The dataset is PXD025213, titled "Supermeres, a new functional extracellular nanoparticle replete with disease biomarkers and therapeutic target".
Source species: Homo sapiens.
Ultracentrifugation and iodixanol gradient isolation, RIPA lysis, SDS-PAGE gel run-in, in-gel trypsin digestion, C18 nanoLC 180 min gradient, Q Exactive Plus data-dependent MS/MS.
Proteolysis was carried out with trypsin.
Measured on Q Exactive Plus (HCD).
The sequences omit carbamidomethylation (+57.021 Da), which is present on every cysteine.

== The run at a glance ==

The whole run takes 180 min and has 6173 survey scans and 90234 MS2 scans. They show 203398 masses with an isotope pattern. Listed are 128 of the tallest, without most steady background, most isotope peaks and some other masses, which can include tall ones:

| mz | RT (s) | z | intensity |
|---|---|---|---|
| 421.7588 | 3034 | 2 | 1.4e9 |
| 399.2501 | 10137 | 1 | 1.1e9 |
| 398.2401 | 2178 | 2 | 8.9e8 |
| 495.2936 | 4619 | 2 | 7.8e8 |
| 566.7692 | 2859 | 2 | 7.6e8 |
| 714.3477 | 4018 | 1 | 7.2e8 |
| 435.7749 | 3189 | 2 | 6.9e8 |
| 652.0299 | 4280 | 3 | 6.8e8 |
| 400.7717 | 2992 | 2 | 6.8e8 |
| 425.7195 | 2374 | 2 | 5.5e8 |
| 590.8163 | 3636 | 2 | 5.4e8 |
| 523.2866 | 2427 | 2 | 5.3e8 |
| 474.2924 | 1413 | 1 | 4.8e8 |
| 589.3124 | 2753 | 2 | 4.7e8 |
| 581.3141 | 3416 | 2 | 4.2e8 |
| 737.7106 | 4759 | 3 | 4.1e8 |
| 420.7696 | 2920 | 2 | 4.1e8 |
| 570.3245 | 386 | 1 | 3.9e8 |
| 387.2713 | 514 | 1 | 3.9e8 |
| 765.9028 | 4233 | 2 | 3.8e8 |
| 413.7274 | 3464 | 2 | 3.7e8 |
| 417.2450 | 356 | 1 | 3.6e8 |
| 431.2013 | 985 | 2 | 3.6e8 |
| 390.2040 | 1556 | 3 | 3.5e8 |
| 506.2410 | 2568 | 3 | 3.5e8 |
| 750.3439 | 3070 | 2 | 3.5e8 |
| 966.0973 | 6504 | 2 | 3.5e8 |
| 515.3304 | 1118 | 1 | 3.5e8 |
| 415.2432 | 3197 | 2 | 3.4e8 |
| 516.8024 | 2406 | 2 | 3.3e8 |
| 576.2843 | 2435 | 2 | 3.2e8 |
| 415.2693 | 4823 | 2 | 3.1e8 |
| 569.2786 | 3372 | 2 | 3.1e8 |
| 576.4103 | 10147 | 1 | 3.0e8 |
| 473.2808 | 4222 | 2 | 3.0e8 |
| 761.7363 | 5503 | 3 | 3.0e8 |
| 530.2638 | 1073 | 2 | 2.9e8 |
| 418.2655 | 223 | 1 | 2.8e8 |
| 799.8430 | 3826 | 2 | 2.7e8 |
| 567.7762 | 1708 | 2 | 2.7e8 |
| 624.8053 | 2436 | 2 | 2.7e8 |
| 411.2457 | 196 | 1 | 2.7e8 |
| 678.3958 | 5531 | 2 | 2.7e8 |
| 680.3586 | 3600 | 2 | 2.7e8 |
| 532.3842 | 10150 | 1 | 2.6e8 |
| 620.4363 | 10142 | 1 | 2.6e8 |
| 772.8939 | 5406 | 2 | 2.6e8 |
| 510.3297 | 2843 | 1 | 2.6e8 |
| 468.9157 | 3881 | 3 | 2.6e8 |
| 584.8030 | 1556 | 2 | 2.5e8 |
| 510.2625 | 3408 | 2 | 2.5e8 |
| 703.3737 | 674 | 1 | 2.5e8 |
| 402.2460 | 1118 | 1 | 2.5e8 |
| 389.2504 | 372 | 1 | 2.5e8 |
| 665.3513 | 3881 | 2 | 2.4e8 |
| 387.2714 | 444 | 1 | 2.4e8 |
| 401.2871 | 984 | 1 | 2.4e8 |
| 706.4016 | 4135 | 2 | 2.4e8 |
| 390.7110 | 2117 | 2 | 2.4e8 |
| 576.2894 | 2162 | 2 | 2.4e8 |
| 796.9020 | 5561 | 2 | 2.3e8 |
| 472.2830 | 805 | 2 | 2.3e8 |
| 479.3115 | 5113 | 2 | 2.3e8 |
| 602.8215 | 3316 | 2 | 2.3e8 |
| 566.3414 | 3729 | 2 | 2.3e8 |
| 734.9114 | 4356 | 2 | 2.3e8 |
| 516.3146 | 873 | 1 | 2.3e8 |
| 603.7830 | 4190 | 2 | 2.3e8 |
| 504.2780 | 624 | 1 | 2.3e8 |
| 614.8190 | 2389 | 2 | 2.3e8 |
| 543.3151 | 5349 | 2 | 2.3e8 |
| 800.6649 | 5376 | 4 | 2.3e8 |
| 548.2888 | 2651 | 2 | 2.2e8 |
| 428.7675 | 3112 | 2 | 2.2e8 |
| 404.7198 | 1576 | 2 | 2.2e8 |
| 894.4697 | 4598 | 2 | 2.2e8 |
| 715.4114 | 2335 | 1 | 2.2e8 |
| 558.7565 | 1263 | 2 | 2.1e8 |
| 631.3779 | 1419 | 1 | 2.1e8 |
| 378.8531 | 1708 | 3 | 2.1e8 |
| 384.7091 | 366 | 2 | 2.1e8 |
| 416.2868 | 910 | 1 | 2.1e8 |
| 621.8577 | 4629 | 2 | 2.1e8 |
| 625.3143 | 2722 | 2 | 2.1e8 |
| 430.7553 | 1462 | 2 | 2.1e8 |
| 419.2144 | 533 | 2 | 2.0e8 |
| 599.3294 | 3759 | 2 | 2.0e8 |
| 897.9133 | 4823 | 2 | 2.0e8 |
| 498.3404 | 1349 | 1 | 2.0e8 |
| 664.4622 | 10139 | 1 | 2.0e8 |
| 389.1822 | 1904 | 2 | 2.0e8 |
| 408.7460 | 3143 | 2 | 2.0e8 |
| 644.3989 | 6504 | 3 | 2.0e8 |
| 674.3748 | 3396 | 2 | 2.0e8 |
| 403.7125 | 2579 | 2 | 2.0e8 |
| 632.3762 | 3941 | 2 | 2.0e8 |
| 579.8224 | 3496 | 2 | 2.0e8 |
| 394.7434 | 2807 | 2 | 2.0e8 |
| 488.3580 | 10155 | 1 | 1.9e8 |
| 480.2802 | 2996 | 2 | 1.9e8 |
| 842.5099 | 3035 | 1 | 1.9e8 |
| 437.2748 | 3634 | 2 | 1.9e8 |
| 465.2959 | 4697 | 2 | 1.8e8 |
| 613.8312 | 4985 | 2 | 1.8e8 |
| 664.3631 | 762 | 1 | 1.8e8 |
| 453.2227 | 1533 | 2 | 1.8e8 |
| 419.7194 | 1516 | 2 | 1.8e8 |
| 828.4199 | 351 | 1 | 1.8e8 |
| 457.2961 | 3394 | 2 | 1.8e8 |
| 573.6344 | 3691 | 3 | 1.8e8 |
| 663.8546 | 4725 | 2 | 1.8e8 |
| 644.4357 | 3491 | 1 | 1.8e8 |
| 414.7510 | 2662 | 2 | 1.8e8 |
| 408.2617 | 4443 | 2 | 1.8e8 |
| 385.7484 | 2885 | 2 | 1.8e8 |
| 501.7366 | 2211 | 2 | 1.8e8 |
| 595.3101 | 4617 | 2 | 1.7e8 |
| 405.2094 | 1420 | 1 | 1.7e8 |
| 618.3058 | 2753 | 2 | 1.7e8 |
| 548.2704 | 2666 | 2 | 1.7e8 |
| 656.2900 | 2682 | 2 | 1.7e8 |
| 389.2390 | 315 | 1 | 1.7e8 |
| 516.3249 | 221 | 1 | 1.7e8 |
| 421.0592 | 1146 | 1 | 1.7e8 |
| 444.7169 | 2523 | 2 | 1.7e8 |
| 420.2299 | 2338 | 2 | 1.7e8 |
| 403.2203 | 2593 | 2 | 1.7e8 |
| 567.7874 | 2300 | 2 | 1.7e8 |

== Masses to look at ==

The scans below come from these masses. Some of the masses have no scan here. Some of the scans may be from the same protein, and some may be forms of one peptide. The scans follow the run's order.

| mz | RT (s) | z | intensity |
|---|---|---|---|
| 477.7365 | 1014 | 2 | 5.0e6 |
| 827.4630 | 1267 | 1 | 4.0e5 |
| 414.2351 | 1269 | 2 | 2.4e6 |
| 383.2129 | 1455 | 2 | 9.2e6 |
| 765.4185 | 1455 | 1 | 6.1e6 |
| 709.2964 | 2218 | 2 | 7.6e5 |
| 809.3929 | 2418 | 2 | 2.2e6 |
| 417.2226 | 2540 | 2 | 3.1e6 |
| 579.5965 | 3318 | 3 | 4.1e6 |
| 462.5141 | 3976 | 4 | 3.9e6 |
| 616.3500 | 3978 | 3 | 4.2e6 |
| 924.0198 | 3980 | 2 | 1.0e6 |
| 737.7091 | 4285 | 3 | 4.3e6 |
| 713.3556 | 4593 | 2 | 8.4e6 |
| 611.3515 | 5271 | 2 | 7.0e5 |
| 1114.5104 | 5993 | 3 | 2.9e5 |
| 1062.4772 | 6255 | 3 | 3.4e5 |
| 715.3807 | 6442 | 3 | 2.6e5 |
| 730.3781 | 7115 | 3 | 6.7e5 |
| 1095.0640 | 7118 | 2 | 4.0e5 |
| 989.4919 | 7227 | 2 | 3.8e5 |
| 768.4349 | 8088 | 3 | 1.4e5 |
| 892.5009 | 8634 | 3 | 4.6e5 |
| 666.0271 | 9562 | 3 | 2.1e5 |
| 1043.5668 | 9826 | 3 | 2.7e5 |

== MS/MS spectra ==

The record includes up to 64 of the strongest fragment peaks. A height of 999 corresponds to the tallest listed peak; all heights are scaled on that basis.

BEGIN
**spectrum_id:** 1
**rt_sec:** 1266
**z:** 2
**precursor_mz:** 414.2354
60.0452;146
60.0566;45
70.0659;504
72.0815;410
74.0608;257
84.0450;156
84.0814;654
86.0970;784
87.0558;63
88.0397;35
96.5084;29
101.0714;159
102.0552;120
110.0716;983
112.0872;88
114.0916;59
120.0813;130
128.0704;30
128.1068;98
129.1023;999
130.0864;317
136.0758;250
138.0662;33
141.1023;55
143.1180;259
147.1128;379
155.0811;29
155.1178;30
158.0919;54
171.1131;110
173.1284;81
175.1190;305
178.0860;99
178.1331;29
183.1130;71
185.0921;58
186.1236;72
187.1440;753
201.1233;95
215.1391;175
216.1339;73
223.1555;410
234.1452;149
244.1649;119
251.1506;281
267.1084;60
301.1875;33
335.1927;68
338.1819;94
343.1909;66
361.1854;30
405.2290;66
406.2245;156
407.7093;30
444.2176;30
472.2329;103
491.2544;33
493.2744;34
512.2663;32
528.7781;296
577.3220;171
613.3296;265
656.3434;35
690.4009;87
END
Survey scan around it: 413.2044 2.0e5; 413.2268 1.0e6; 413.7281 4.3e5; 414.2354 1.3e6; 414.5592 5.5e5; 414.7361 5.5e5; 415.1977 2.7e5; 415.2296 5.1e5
First choice: HILETSK (0.99)
Marked peaks: 129.10 y1-H2O, 110.07 imm. H, 86.10 imm. L/I, 84.08 imm. K-NH3, 223.16 a2, 147.11 y1, 130.09 y1-NH3, 251.15 b2, 74.06 imm. T, 577.32 y5, 84.05 imm. E-H2O, 234.15 y2, 60.05 imm. S, 102.06 imm. E, 690.40 y6, 216.13 y2-H2O, 335.19 y3, 405.23 parent-H2O 2+, 493.27 b4

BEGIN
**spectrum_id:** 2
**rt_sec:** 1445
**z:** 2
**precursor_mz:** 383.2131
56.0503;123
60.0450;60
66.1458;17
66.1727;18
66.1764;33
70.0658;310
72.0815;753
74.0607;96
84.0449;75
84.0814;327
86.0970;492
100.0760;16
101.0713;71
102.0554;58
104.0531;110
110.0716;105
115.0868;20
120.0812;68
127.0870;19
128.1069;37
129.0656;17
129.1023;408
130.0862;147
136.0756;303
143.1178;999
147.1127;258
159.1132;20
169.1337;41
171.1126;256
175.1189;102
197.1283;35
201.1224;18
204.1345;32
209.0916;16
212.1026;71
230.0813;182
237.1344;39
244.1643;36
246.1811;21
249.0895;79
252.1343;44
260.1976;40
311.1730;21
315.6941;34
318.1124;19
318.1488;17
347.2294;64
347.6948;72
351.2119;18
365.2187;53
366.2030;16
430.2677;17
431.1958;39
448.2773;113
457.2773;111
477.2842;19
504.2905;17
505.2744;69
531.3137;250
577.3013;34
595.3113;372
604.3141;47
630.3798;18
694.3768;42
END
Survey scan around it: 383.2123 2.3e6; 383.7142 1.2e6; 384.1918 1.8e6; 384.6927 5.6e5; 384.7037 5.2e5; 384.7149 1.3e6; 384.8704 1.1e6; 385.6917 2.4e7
First choice: AVM(ox)TSIK (0.99)
Marked peaks: 143.12 a2, 72.08 imm. V, 86.10 imm. L/I, 129.10 y1-H2O, 595.31 y5, 84.08 imm. K-NH3, 147.11 y1, 171.11 b2, 531.31 y5-CH4SO, 130.09 y1-NH3, 448.28 y4, 104.05 imm. M, 74.06 imm. T, 249.09 internal M(ox)T, 347.69 y6 2+, 347.23 y3, 60.05 imm. S, 694.38 y6, 260.20 y2, 577.30 y5-H2O, 315.69 y6-CH4SO 2+, 201.12 internal SI, 351.21 parent-CH4SO 2+, 630.38 y6-CH4SO, 430.27 y4-H2O, 318.15 b3

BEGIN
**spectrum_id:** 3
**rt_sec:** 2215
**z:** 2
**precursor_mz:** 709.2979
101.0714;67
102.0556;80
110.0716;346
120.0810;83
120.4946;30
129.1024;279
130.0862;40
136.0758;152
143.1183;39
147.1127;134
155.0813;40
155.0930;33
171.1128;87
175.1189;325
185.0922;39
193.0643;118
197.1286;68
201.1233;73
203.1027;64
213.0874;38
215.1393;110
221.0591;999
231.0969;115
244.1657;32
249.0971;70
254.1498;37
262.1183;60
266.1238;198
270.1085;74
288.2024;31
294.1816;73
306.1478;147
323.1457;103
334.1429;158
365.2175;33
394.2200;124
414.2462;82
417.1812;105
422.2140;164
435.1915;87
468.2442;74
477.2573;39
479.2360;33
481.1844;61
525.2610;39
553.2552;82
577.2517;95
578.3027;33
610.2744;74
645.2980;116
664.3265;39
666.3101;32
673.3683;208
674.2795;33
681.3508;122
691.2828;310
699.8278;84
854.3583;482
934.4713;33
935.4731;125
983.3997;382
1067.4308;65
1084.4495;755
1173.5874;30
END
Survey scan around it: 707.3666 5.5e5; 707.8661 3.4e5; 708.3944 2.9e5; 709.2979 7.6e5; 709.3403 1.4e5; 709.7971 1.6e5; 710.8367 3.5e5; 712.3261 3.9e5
First choice: M(diox)GITEYNNQCR (0.85)
Marked peaks: 221.06 b2, 1084.45 y8, 854.36 y6, 983.40 y7, 175.12 y1, 334.14 b3, 136.08 imm. Y, 306.15 a3, 193.06 a2, 231.10 internal TE, 215.14 internal IT, 417.18 b4-H2O, 577.25 y4, 171.11 internal GI, 435.19 b4, 102.06 imm. E, 197.13 internal IT-H2O, 101.07 imm. Q, 1067.43 y8-NH3, 203.10 internal TE-CO, 143.12 internal GI-CO, 213.09 internal TE-H2O

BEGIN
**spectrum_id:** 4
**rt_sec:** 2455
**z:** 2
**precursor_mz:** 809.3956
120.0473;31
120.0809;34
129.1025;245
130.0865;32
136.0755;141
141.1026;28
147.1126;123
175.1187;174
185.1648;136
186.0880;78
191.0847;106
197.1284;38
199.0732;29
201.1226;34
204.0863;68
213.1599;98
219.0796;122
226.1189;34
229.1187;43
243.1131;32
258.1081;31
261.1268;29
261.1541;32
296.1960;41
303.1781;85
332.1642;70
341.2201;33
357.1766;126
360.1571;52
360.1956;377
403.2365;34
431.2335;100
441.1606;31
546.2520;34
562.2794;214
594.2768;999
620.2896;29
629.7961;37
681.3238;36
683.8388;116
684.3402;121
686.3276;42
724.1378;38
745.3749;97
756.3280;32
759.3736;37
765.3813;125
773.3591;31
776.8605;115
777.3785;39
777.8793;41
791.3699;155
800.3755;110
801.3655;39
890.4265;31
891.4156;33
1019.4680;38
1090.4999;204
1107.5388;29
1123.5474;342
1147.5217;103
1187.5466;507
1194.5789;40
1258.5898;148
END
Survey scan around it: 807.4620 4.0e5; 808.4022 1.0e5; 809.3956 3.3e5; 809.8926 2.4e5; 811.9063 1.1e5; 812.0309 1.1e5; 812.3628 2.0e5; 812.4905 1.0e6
First choice: VLM(ox)APPSM(ox)VNNEQR (0.99)
Marked peaks: 594.28 y10 2+, 1187.55 y10, 360.20 b3, 1123.55 y10-CH4SO, 562.28 y10-CH4SO 2+, 1090.50 y9, 175.12 y1, 1258.59 y11, 185.16 a2, 219.08 internal M(ox)A, 191.08 internal M(ox)A-CO, 431.23 b4, 213.16 b2, 303.18 y2, 332.16 internal LM(ox)A, 296.20 b3-CH4SO, 1194.58 y11-CH4SO, 629.80 y11 2+, 759.37 y6, 403.24 a4, 258.11 internal EQ, 261.13 internal LM(ox)

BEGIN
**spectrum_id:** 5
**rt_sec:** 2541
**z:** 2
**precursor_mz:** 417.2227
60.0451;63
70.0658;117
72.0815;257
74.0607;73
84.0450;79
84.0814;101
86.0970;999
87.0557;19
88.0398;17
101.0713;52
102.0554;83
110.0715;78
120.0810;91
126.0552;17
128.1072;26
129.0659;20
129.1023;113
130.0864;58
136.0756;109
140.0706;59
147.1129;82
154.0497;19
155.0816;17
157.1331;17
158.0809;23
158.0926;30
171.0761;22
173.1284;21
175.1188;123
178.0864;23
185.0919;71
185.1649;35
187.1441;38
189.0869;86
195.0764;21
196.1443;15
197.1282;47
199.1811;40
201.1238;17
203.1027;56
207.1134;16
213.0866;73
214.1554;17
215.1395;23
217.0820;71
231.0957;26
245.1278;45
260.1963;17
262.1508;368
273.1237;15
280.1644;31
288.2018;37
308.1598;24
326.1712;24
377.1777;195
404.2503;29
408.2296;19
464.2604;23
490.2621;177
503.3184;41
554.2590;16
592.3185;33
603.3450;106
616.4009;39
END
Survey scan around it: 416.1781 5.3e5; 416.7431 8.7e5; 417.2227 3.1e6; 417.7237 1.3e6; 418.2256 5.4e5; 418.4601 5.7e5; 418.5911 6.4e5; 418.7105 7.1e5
First choice: ETLLDSR (0.99)
Marked peaks: 86.10 imm. L/I, 262.15 y2, 377.18 y3, 490.26 y4, 175.12 y1, 603.35 y5, 102.06 a1, 84.05 imm. E-H2O, 213.09 b2-H2O, 74.06 imm. T, 60.05 imm. S, 203.10 a2, 197.13 internal TL-H2O, 187.14 internal TL-CO, 158.09 y1-NH3, 231.10 b2, 326.17 b3-H2O, 215.14 internal TL, 88.04 imm. D

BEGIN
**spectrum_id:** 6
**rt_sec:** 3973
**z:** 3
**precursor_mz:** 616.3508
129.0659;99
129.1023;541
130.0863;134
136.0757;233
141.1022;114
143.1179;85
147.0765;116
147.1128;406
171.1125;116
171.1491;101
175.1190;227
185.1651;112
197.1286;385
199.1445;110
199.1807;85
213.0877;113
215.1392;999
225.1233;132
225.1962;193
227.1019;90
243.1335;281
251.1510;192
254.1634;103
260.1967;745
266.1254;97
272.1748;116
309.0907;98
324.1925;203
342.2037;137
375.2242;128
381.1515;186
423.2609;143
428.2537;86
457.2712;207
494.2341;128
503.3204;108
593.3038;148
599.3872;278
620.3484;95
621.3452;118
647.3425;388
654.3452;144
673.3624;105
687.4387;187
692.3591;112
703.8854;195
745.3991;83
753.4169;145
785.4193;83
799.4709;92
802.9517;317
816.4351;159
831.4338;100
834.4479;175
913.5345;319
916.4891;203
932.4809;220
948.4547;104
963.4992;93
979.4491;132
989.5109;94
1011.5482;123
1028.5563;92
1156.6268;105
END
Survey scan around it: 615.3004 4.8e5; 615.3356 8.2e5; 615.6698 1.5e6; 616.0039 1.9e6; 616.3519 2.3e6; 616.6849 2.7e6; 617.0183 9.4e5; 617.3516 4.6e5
First choice: EIVVIHQDPEALKDIK (0.99)
Marked peaks: 215.14 a2, 260.20 y2, 129.10 y1-H2O, 147.11 y1, 647.34 y11 2+, 913.53 y8, 802.95 y14 2+, 243.13 b2, 457.27 y8 2+, 324.19 b3-H2O, 916.49 b8-H2O, 703.89 y12 2+, 251.15 internal IH, 687.44 y6, 381.15 internal HQD, 753.42 y13 2+, 654.35 internal PEALKD, 423.26 b4-H2O, 342.20 b3, 130.09 y1-NH3, 225.12 b2-H2O, 494.23 internal IHQD, 375.22 y3, 213.09 internal DP, 199.14 internal VV, 503.32 y4, 1156.63 y10, 171.15 internal VV-CO, 266.13 internal HQ, 1028.56 y9, 227.10 internal PE, 785.42 b14-H2O 2+

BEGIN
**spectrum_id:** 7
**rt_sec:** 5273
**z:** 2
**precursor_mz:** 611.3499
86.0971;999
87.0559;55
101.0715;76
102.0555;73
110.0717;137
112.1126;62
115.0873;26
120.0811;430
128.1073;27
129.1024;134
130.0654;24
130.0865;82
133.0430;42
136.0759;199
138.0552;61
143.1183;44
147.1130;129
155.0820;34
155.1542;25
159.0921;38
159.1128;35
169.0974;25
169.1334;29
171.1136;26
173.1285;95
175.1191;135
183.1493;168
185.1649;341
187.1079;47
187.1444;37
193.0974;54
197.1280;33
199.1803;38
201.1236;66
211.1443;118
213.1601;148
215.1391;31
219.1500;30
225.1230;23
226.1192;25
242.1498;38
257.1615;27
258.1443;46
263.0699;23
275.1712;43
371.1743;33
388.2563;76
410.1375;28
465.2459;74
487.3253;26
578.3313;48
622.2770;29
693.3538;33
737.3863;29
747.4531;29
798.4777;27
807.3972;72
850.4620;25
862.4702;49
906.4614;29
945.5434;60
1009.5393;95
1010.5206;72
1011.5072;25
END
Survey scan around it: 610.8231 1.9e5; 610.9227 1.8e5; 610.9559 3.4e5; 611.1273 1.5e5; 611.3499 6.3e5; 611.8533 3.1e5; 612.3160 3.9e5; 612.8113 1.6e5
First choice: LVFDM(ox)LVLQK (0.99)
Marked peaks: 86.10 imm. L/I, 120.08 imm. F, 185.16 a2, 213.16 b2, 129.10 y1-H2O, 147.11 y1, 1009.54 y8, 130.09 y1-NH3, 388.26 y3, 101.07 imm. Q, 945.54 y8-CH4SO, 862.47 y7, 258.14 y2-NH3, 275.17 y2, 242.15 internal LQ, 410.14 internal FDM(ox), 257.16 y2-H2O, 798.48 y7-CH4SO, 487.33 y4, 263.07 internal DM(ox)

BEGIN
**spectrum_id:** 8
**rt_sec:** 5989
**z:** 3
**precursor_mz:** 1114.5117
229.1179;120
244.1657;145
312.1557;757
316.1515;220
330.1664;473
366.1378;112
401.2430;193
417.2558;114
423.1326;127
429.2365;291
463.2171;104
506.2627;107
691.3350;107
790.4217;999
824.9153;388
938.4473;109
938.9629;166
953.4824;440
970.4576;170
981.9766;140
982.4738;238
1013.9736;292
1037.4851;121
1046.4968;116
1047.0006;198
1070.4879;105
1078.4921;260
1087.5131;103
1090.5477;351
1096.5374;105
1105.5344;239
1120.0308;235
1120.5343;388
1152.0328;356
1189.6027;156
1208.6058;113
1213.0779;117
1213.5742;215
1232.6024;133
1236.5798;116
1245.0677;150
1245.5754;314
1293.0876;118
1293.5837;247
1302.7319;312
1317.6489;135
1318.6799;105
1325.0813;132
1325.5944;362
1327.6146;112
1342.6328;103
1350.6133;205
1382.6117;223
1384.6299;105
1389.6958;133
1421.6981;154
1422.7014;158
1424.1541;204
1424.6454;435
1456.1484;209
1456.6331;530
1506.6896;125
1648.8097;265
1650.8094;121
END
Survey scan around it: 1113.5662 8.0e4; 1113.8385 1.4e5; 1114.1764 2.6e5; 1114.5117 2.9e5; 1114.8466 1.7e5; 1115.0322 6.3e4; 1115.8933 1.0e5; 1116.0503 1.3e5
First choice: ISEVFDCWFESGSM(ox)PYAQVHYPFENKR picked at isotope +2 (0.99)
Marked peaks: 790.42 y6, 312.16 b3-H2O, 330.17 b3, 953.48 y7, 824.92 y13 2+, 1120.53 y19-CH4SO 2+ 13C, 1325.59 y21 2+ 13C, 1152.03 y19 2+, 1090.55 y8, 1245.58 y20 2+ 13C, 1013.97 y17 2+, 429.24 b4, 1648.81 y13, 1078.49 y18 2+, 1293.58 y21-CH4SO 2+ 13C, 982.47 y17-CH4SO 2+ 13C, 1120.03 y19-CH4SO 2+, 1382.61 y22 2+, 316.15 internal SEV, 1213.57 y20-CH4SO 2+ 13C, 1456.15 y23 2+, 1047.00 y18-CH4SO 2+ 13C, 970.46 y16 2+, 1189.60 y9, 1245.07 y20 2+, 981.98 y17-CH4SO 2+, 1317.65 y10, 1325.08 y21 2+, 423.13 internal FDC, 229.12 internal EV, 1293.09 y21-CH4SO 2+, 1213.08 y20-CH4SO 2+, 1046.50 y18-CH4SO 2+, 417.26 y3, 691.34 b6, 463.22 internal SEVF

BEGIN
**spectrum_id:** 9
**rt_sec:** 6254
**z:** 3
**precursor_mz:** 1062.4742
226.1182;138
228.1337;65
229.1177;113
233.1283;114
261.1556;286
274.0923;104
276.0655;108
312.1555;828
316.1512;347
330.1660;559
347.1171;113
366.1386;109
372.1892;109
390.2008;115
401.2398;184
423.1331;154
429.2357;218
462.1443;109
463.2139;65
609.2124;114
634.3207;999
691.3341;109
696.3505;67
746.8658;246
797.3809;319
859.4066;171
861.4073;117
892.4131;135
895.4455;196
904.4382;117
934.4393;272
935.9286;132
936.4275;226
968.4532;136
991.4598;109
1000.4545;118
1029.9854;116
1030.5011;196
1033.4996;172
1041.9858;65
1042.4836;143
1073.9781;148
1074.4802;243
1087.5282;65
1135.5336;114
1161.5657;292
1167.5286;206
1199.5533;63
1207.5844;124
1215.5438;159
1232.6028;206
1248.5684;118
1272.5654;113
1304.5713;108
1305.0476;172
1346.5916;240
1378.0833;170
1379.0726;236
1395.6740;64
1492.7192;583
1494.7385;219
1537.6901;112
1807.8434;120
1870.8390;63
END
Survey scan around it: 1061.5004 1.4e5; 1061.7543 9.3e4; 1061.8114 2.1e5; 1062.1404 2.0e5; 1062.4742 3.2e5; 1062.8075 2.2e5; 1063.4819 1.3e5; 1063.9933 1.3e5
First choice: ISEVFDCWFESGSM(ox)PYAQVHYPFENK picked at isotope +2 (0.99)
Marked peaks: 634.32 y5, 312.16 b3-H2O, 1492.72 y12, 330.17 b3, 316.15 internal SEV, 797.38 y6, 1161.57 y9, 261.16 y2, 934.44 y7, 746.87 y12 2+, 1074.48 y18 2+ 13C, 936.43 y16 2+ 13C, 429.24 b4, 1232.60 y10, 401.24 a4, 1033.50 y8, 1378.08 y22 2+, 423.13 internal FDC, 1073.98 y18 2+, 1042.48 y18-CH4SO 2+ 13C, 968.45 y17-CH4SO 2+, 892.41 y15 2+, 935.93 y16 2+, 1000.45 y17 2+, 390.20 y3, 609.21 internal FDCW, 229.12 internal EV, 347.12 internal CW, 691.33 b6, 372.19 y3-H2O, 462.14 internal DCW, 276.07 internal DC, 1304.57 y21 2+, 696.35 internal PYAQVH, 228.13 internal QV, 1041.99 y18-CH4SO 2+, 1395.67 y11, 1870.84 y16

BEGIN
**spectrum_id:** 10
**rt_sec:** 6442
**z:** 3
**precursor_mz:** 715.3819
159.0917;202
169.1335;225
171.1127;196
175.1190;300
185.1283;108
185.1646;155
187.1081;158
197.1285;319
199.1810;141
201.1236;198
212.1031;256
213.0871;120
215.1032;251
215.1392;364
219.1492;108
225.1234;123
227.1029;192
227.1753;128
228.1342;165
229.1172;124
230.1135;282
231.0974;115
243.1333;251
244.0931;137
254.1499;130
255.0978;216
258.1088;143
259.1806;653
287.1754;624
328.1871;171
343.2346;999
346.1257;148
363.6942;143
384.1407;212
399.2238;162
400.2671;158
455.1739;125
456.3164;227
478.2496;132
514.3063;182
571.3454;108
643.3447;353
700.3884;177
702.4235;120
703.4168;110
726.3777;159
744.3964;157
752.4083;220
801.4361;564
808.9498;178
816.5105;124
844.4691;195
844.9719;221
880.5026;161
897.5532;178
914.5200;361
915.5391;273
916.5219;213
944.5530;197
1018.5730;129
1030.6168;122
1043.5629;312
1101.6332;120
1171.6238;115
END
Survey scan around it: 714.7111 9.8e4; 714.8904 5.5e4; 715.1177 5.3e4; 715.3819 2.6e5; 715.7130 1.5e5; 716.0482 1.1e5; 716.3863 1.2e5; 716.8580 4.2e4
First choice: (+26)-LFLNETQTQEITEDIPVK (0.90)
Marked peaks: 343.23 y3, 259.18 a2, 287.18 b2, 801.44 y7, 914.52 y8, 643.34 b5, 1043.56 y9, 456.32 y4, 514.31 b4, 700.39 y6, 726.38 b6-H2O, 744.40 b6, 346.13 internal TED, 1171.62 y10, 571.35 y5

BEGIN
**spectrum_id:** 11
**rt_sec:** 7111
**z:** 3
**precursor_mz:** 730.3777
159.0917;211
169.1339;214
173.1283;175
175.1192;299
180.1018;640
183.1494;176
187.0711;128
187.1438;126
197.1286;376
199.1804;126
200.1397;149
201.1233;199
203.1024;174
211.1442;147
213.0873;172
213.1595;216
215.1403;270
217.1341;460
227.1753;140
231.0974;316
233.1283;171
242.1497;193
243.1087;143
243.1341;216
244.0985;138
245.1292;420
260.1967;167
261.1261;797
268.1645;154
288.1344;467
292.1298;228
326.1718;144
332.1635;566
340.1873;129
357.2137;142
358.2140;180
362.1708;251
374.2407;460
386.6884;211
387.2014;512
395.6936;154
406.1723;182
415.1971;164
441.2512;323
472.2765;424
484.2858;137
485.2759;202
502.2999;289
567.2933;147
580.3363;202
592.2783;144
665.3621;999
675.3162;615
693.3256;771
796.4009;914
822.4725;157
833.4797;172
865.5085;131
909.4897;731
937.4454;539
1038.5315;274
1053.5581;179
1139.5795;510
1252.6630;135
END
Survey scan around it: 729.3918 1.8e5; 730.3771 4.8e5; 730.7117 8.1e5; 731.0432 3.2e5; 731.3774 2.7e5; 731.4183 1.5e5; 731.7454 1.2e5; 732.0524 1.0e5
First choice: LM(ox)APYTPFLTELMYQNLK (0.99)
Marked peaks: 665.36 y5, 796.40 y6, 261.13 b2, 693.33 b6, 909.49 y7, 675.32 b6-H2O, 332.16 b3, 937.45 b8, 1139.58 y9, 217.13 internal PF-CO, 374.24 y3, 245.13 internal PF, 197.13 b2-CH4SO, 231.10 internal TE, 502.30 y4, 1038.53 y8, 215.14 internal LT, 362.17 internal PYT, 292.13 internal YQ, 243.13 internal EL, 485.28 y4-NH3, 406.17 internal YQN, 358.21 internal PFL, 203.10 internal TE-CO, 213.09 internal TE-H2O, 233.13 a2, 260.20 y2, 268.16 b3-CH4SO, 592.28 b5, 243.11 internal QN, 357.21 y3-NH3, 484.29 y4-H2O, 1252.66 y10, 187.14 internal LT-CO

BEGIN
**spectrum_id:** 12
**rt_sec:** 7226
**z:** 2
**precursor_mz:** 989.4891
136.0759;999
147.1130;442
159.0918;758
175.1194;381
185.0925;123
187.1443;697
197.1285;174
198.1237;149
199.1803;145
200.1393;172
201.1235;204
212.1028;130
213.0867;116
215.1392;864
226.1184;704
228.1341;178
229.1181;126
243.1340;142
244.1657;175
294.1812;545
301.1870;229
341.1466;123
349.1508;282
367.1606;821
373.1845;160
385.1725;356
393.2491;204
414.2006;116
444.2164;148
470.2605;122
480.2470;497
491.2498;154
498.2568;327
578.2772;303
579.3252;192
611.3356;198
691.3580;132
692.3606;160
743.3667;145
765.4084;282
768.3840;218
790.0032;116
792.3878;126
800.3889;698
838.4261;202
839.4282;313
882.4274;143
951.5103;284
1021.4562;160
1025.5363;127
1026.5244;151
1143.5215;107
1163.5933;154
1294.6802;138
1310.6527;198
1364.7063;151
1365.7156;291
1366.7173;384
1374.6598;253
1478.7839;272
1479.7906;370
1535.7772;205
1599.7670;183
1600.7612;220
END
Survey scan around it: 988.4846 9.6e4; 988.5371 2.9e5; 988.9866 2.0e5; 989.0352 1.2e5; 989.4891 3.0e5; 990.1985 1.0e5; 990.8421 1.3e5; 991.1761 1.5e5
First choice: TLYPQFM(ox)ESVWWVFK picked at isotope +1 (0.99)
Marked peaks: 136.08 imm. Y, 215.14 b2, 159.09 imm. W, 800.39 y12 2+, 187.14 a2, 294.18 y2, 147.11 y1, 951.51 y7, 765.41 y5, 1374.66 y10, 1600.76 y12 13C, 768.38 y12-CH4SO 2+, 1535.78 y12-CH4SO, 393.25 y3, 1310.65 y10-CH4SO, 579.33 y4, 1599.77 y12, 197.13 b2-H2O, 373.18 internal PQF, 1163.59 y9-CH4SO

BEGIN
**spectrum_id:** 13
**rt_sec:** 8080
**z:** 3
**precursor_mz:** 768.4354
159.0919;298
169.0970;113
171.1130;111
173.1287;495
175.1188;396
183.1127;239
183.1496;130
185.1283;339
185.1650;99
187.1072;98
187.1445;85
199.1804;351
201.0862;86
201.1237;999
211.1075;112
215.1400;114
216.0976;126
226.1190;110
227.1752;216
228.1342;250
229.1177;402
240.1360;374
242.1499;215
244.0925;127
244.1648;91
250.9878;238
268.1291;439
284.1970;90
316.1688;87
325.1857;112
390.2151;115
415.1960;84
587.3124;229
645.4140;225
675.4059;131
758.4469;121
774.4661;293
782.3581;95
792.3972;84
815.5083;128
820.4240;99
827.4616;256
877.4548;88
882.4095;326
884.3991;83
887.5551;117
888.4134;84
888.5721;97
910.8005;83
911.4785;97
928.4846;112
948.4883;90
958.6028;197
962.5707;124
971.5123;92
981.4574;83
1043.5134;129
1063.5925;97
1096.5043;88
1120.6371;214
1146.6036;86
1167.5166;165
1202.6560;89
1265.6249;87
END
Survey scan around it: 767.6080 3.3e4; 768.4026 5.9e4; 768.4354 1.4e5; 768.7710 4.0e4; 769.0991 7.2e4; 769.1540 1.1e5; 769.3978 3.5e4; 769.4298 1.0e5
First choice: EVGYSGLGLLLNEALVNTSLIK (0.90)
Marked peaks: 201.12 a2, 268.13 b3-H2O, 229.12 b2, 774.47 y7, 228.13 internal GLG, 958.60 y9, 675.41 y6, 887.56 y8, 211.11 b2-H2O, 971.51 b10-H2O, 284.20 internal LGL, 187.14 y3 2+

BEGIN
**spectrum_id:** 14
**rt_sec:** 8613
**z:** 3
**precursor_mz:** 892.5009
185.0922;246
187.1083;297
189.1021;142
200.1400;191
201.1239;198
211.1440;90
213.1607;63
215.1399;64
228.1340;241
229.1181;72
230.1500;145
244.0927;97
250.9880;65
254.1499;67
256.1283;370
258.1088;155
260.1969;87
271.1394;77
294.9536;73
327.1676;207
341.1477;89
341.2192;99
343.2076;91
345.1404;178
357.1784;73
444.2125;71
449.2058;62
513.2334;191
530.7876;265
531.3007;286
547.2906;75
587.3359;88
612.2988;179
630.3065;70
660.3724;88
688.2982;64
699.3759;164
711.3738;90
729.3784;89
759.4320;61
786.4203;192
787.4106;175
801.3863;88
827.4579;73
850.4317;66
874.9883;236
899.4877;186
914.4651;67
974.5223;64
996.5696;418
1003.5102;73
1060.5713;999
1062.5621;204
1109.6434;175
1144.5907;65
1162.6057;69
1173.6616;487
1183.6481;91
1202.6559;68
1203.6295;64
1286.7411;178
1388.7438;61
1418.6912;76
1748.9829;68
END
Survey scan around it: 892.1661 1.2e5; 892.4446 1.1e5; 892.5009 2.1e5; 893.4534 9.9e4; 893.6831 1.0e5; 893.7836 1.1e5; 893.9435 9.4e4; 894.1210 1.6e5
First choice: SVSAADVVLYGVNLILPLM(ox)SQDLLK picked at isotope +1 (0.90)
Marked peaks: 1060.57 y9, 1173.66 y10, 996.57 y9-CH4SO, 256.13 b3-H2O, 187.11 b2, 530.79 y9 2+, 228.13 internal NL, 327.17 b4-H2O, 1062.56 b11, 201.12 internal DL-CO, 200.14 internal NL-CO, 513.23 b6-H2O, 612.30 b7-H2O, 1286.74 y11, 345.14 internal SAAD, 258.11 internal AAD, 341.22 internal NLI, 244.09 internal QD, 211.14 internal LP, 711.37 b8-H2O, 729.38 b8, 587.34 y10 2+, 260.20 y2, 271.14 internal GVN, 357.18 internal QDL, 229.12 internal DL, 444.21 internal SQDL, 630.31 b7, 850.43 y7, 688.30 internal PLM(ox)SQD, 213.16 internal VL, 1388.74 b14

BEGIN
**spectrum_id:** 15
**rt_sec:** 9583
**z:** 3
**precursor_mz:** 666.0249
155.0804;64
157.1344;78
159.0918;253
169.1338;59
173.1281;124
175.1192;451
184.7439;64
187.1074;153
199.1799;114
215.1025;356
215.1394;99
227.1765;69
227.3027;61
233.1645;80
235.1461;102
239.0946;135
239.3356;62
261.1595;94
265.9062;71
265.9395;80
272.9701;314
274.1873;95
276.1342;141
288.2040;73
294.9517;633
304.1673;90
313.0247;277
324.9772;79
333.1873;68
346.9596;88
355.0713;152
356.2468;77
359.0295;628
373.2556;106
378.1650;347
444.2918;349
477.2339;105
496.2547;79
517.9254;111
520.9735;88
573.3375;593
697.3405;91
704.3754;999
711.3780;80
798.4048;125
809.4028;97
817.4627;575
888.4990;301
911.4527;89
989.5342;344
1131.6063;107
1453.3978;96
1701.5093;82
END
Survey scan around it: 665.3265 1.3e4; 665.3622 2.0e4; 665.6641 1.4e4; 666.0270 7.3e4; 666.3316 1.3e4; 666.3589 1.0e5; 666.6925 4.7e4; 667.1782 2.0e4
First choice: VDYVLFQAATAIMEAVVR (0.99)
Marked peaks: 704.38 y6, 573.34 y5, 817.46 y7, 175.12 y1, 215.10 b2, 444.29 y4, 378.17 b3, 989.53 y9, 888.50 y8, 187.11 a2, 276.13 internal FQ, 1131.61 y11, 373.26 y3, 477.23 b4, 274.19 y2, 261.16 internal LF, 233.16 internal LF-CO

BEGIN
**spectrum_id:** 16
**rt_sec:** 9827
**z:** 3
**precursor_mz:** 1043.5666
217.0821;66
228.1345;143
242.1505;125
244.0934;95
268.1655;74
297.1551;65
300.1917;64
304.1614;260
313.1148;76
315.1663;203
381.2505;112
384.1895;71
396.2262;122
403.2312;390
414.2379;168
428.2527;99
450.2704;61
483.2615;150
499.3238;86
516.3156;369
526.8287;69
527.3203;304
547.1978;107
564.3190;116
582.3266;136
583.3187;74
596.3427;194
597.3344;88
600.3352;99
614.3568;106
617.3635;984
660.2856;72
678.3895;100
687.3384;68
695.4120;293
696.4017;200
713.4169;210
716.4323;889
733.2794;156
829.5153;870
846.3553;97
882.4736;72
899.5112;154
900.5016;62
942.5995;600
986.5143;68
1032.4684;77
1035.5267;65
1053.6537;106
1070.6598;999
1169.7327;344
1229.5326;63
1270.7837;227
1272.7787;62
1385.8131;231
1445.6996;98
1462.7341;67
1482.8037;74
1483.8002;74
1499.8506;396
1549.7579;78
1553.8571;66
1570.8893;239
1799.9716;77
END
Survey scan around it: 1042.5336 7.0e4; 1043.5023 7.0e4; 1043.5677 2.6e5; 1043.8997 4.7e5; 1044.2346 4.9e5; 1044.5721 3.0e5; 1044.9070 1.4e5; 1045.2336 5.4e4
First choice: VISNLSVWSSEQDLANDTVQLLVTLVER (0.90)
Marked peaks: 1070.66 y9, 617.36 y5, 716.43 y6, 829.52 y7, 942.60 y8, 1499.85 y13, 403.23 y3, 516.32 y4, 1169.73 y10, 527.32 b5, 695.41 b7-H2O, 304.16 y2, 1570.89 y14, 1385.81 y12, 1270.78 y11, 713.42 b7, 315.17 internal ISN, 696.40 b7-NH3, 596.34 b6-H2O, 414.24 b4, 899.51 b8, 228.13 internal NL, 242.15 internal QL, 396.23 b4-H2O, 614.36 b6, 428.25 internal ISNL, 600.34 y5-NH3, 1445.70 b13, 244.09 internal QD, 597.33 b6-NH3, 499.32 a5, 1482.80 y13-NH3, 1483.80 y13-NH3 13C, 882.47 b8-NH3, 526.83 y9-H2O 2+, 986.51 b9, 217.08 internal SE, 1553.86 y14-NH3, 297.16 internal ISN-H2O, 300.19 b3

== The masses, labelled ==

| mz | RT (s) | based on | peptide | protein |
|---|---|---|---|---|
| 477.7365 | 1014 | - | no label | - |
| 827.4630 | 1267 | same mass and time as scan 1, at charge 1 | HILETSK | XPO4 |
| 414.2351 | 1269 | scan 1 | HILETSK | XPO4 |
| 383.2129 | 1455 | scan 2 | AVM(ox)TSIK | IARS1 |
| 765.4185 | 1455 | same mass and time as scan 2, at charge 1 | AVM(ox)TSIK | IARS1 |
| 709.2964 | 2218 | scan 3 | M(diox)GITEYNNQCR | IARS1 |
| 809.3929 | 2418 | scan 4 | VLM(ox)APPSM(ox)VNNEQR | XPO4 |
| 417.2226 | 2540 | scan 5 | ETLLDSR | XPO4 |
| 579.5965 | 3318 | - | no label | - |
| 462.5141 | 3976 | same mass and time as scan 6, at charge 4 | EIVVIHQDPEALKDIK | IARS1 |
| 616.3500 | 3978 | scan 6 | EIVVIHQDPEALKDIK | IARS1 |
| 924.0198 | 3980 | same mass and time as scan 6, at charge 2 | EIVVIHQDPEALKDIK | IARS1 |
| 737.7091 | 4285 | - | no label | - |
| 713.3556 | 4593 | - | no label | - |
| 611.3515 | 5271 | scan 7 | LVFDM(ox)LVLQK | XPO4 |
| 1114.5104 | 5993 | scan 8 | ISEVFDCWFESGSM(ox)PYAQVHYPFENKR picked at isotope +2 | IARS1 |
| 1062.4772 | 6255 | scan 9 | ISEVFDCWFESGSM(ox)PYAQVHYPFENK picked at isotope +2 | IARS1 |
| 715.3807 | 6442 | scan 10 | (+26)-LFLNETQTQEITEDIPVK | IARS1 |
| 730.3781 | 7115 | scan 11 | LM(ox)APYTPFLTELMYQNLK | IARS1 |
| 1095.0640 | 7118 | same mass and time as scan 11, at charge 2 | LM(ox)APYTPFLTELMYQNLK | IARS1 |
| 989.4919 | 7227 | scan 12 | TLYPQFM(ox)ESVWWVFK picked at isotope +1 | IARS1 |
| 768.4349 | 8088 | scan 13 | EVGYSGLGLLLNEALVNTSLIK | NBEAL1 |
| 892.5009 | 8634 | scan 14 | SVSAADVVLYGVNLILPLM(ox)SQDLLK picked at isotope +1 | XPO4 |
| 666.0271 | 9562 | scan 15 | VDYVLFQAATAIMEAVVR | XPO4 |
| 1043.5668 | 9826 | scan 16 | VISNLSVWSSEQDLANDTVQLLVTLVER | XPO4 |

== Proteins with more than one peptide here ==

- Scans 1, 4, 5, 7, 14, 15 and 16: 7 peptides of Exportin-4 (XPO4, Q9C0E2). These scans cover residues 21-34, 56-80, 267-273, 686-713, 948-972 and 1056-1065 of its 1151 residues.
- Scans 2, 3, 6, 8, 9, 10, 11 and 12: 8 peptides of Isoleucine--tRNA ligase, cytoplasmic (IARS1, P41252). These scans cover residues 111-121, 150-164, 520-546, 768-785, 849-864, 911-917 and 1227-1244 of its 1262 residues.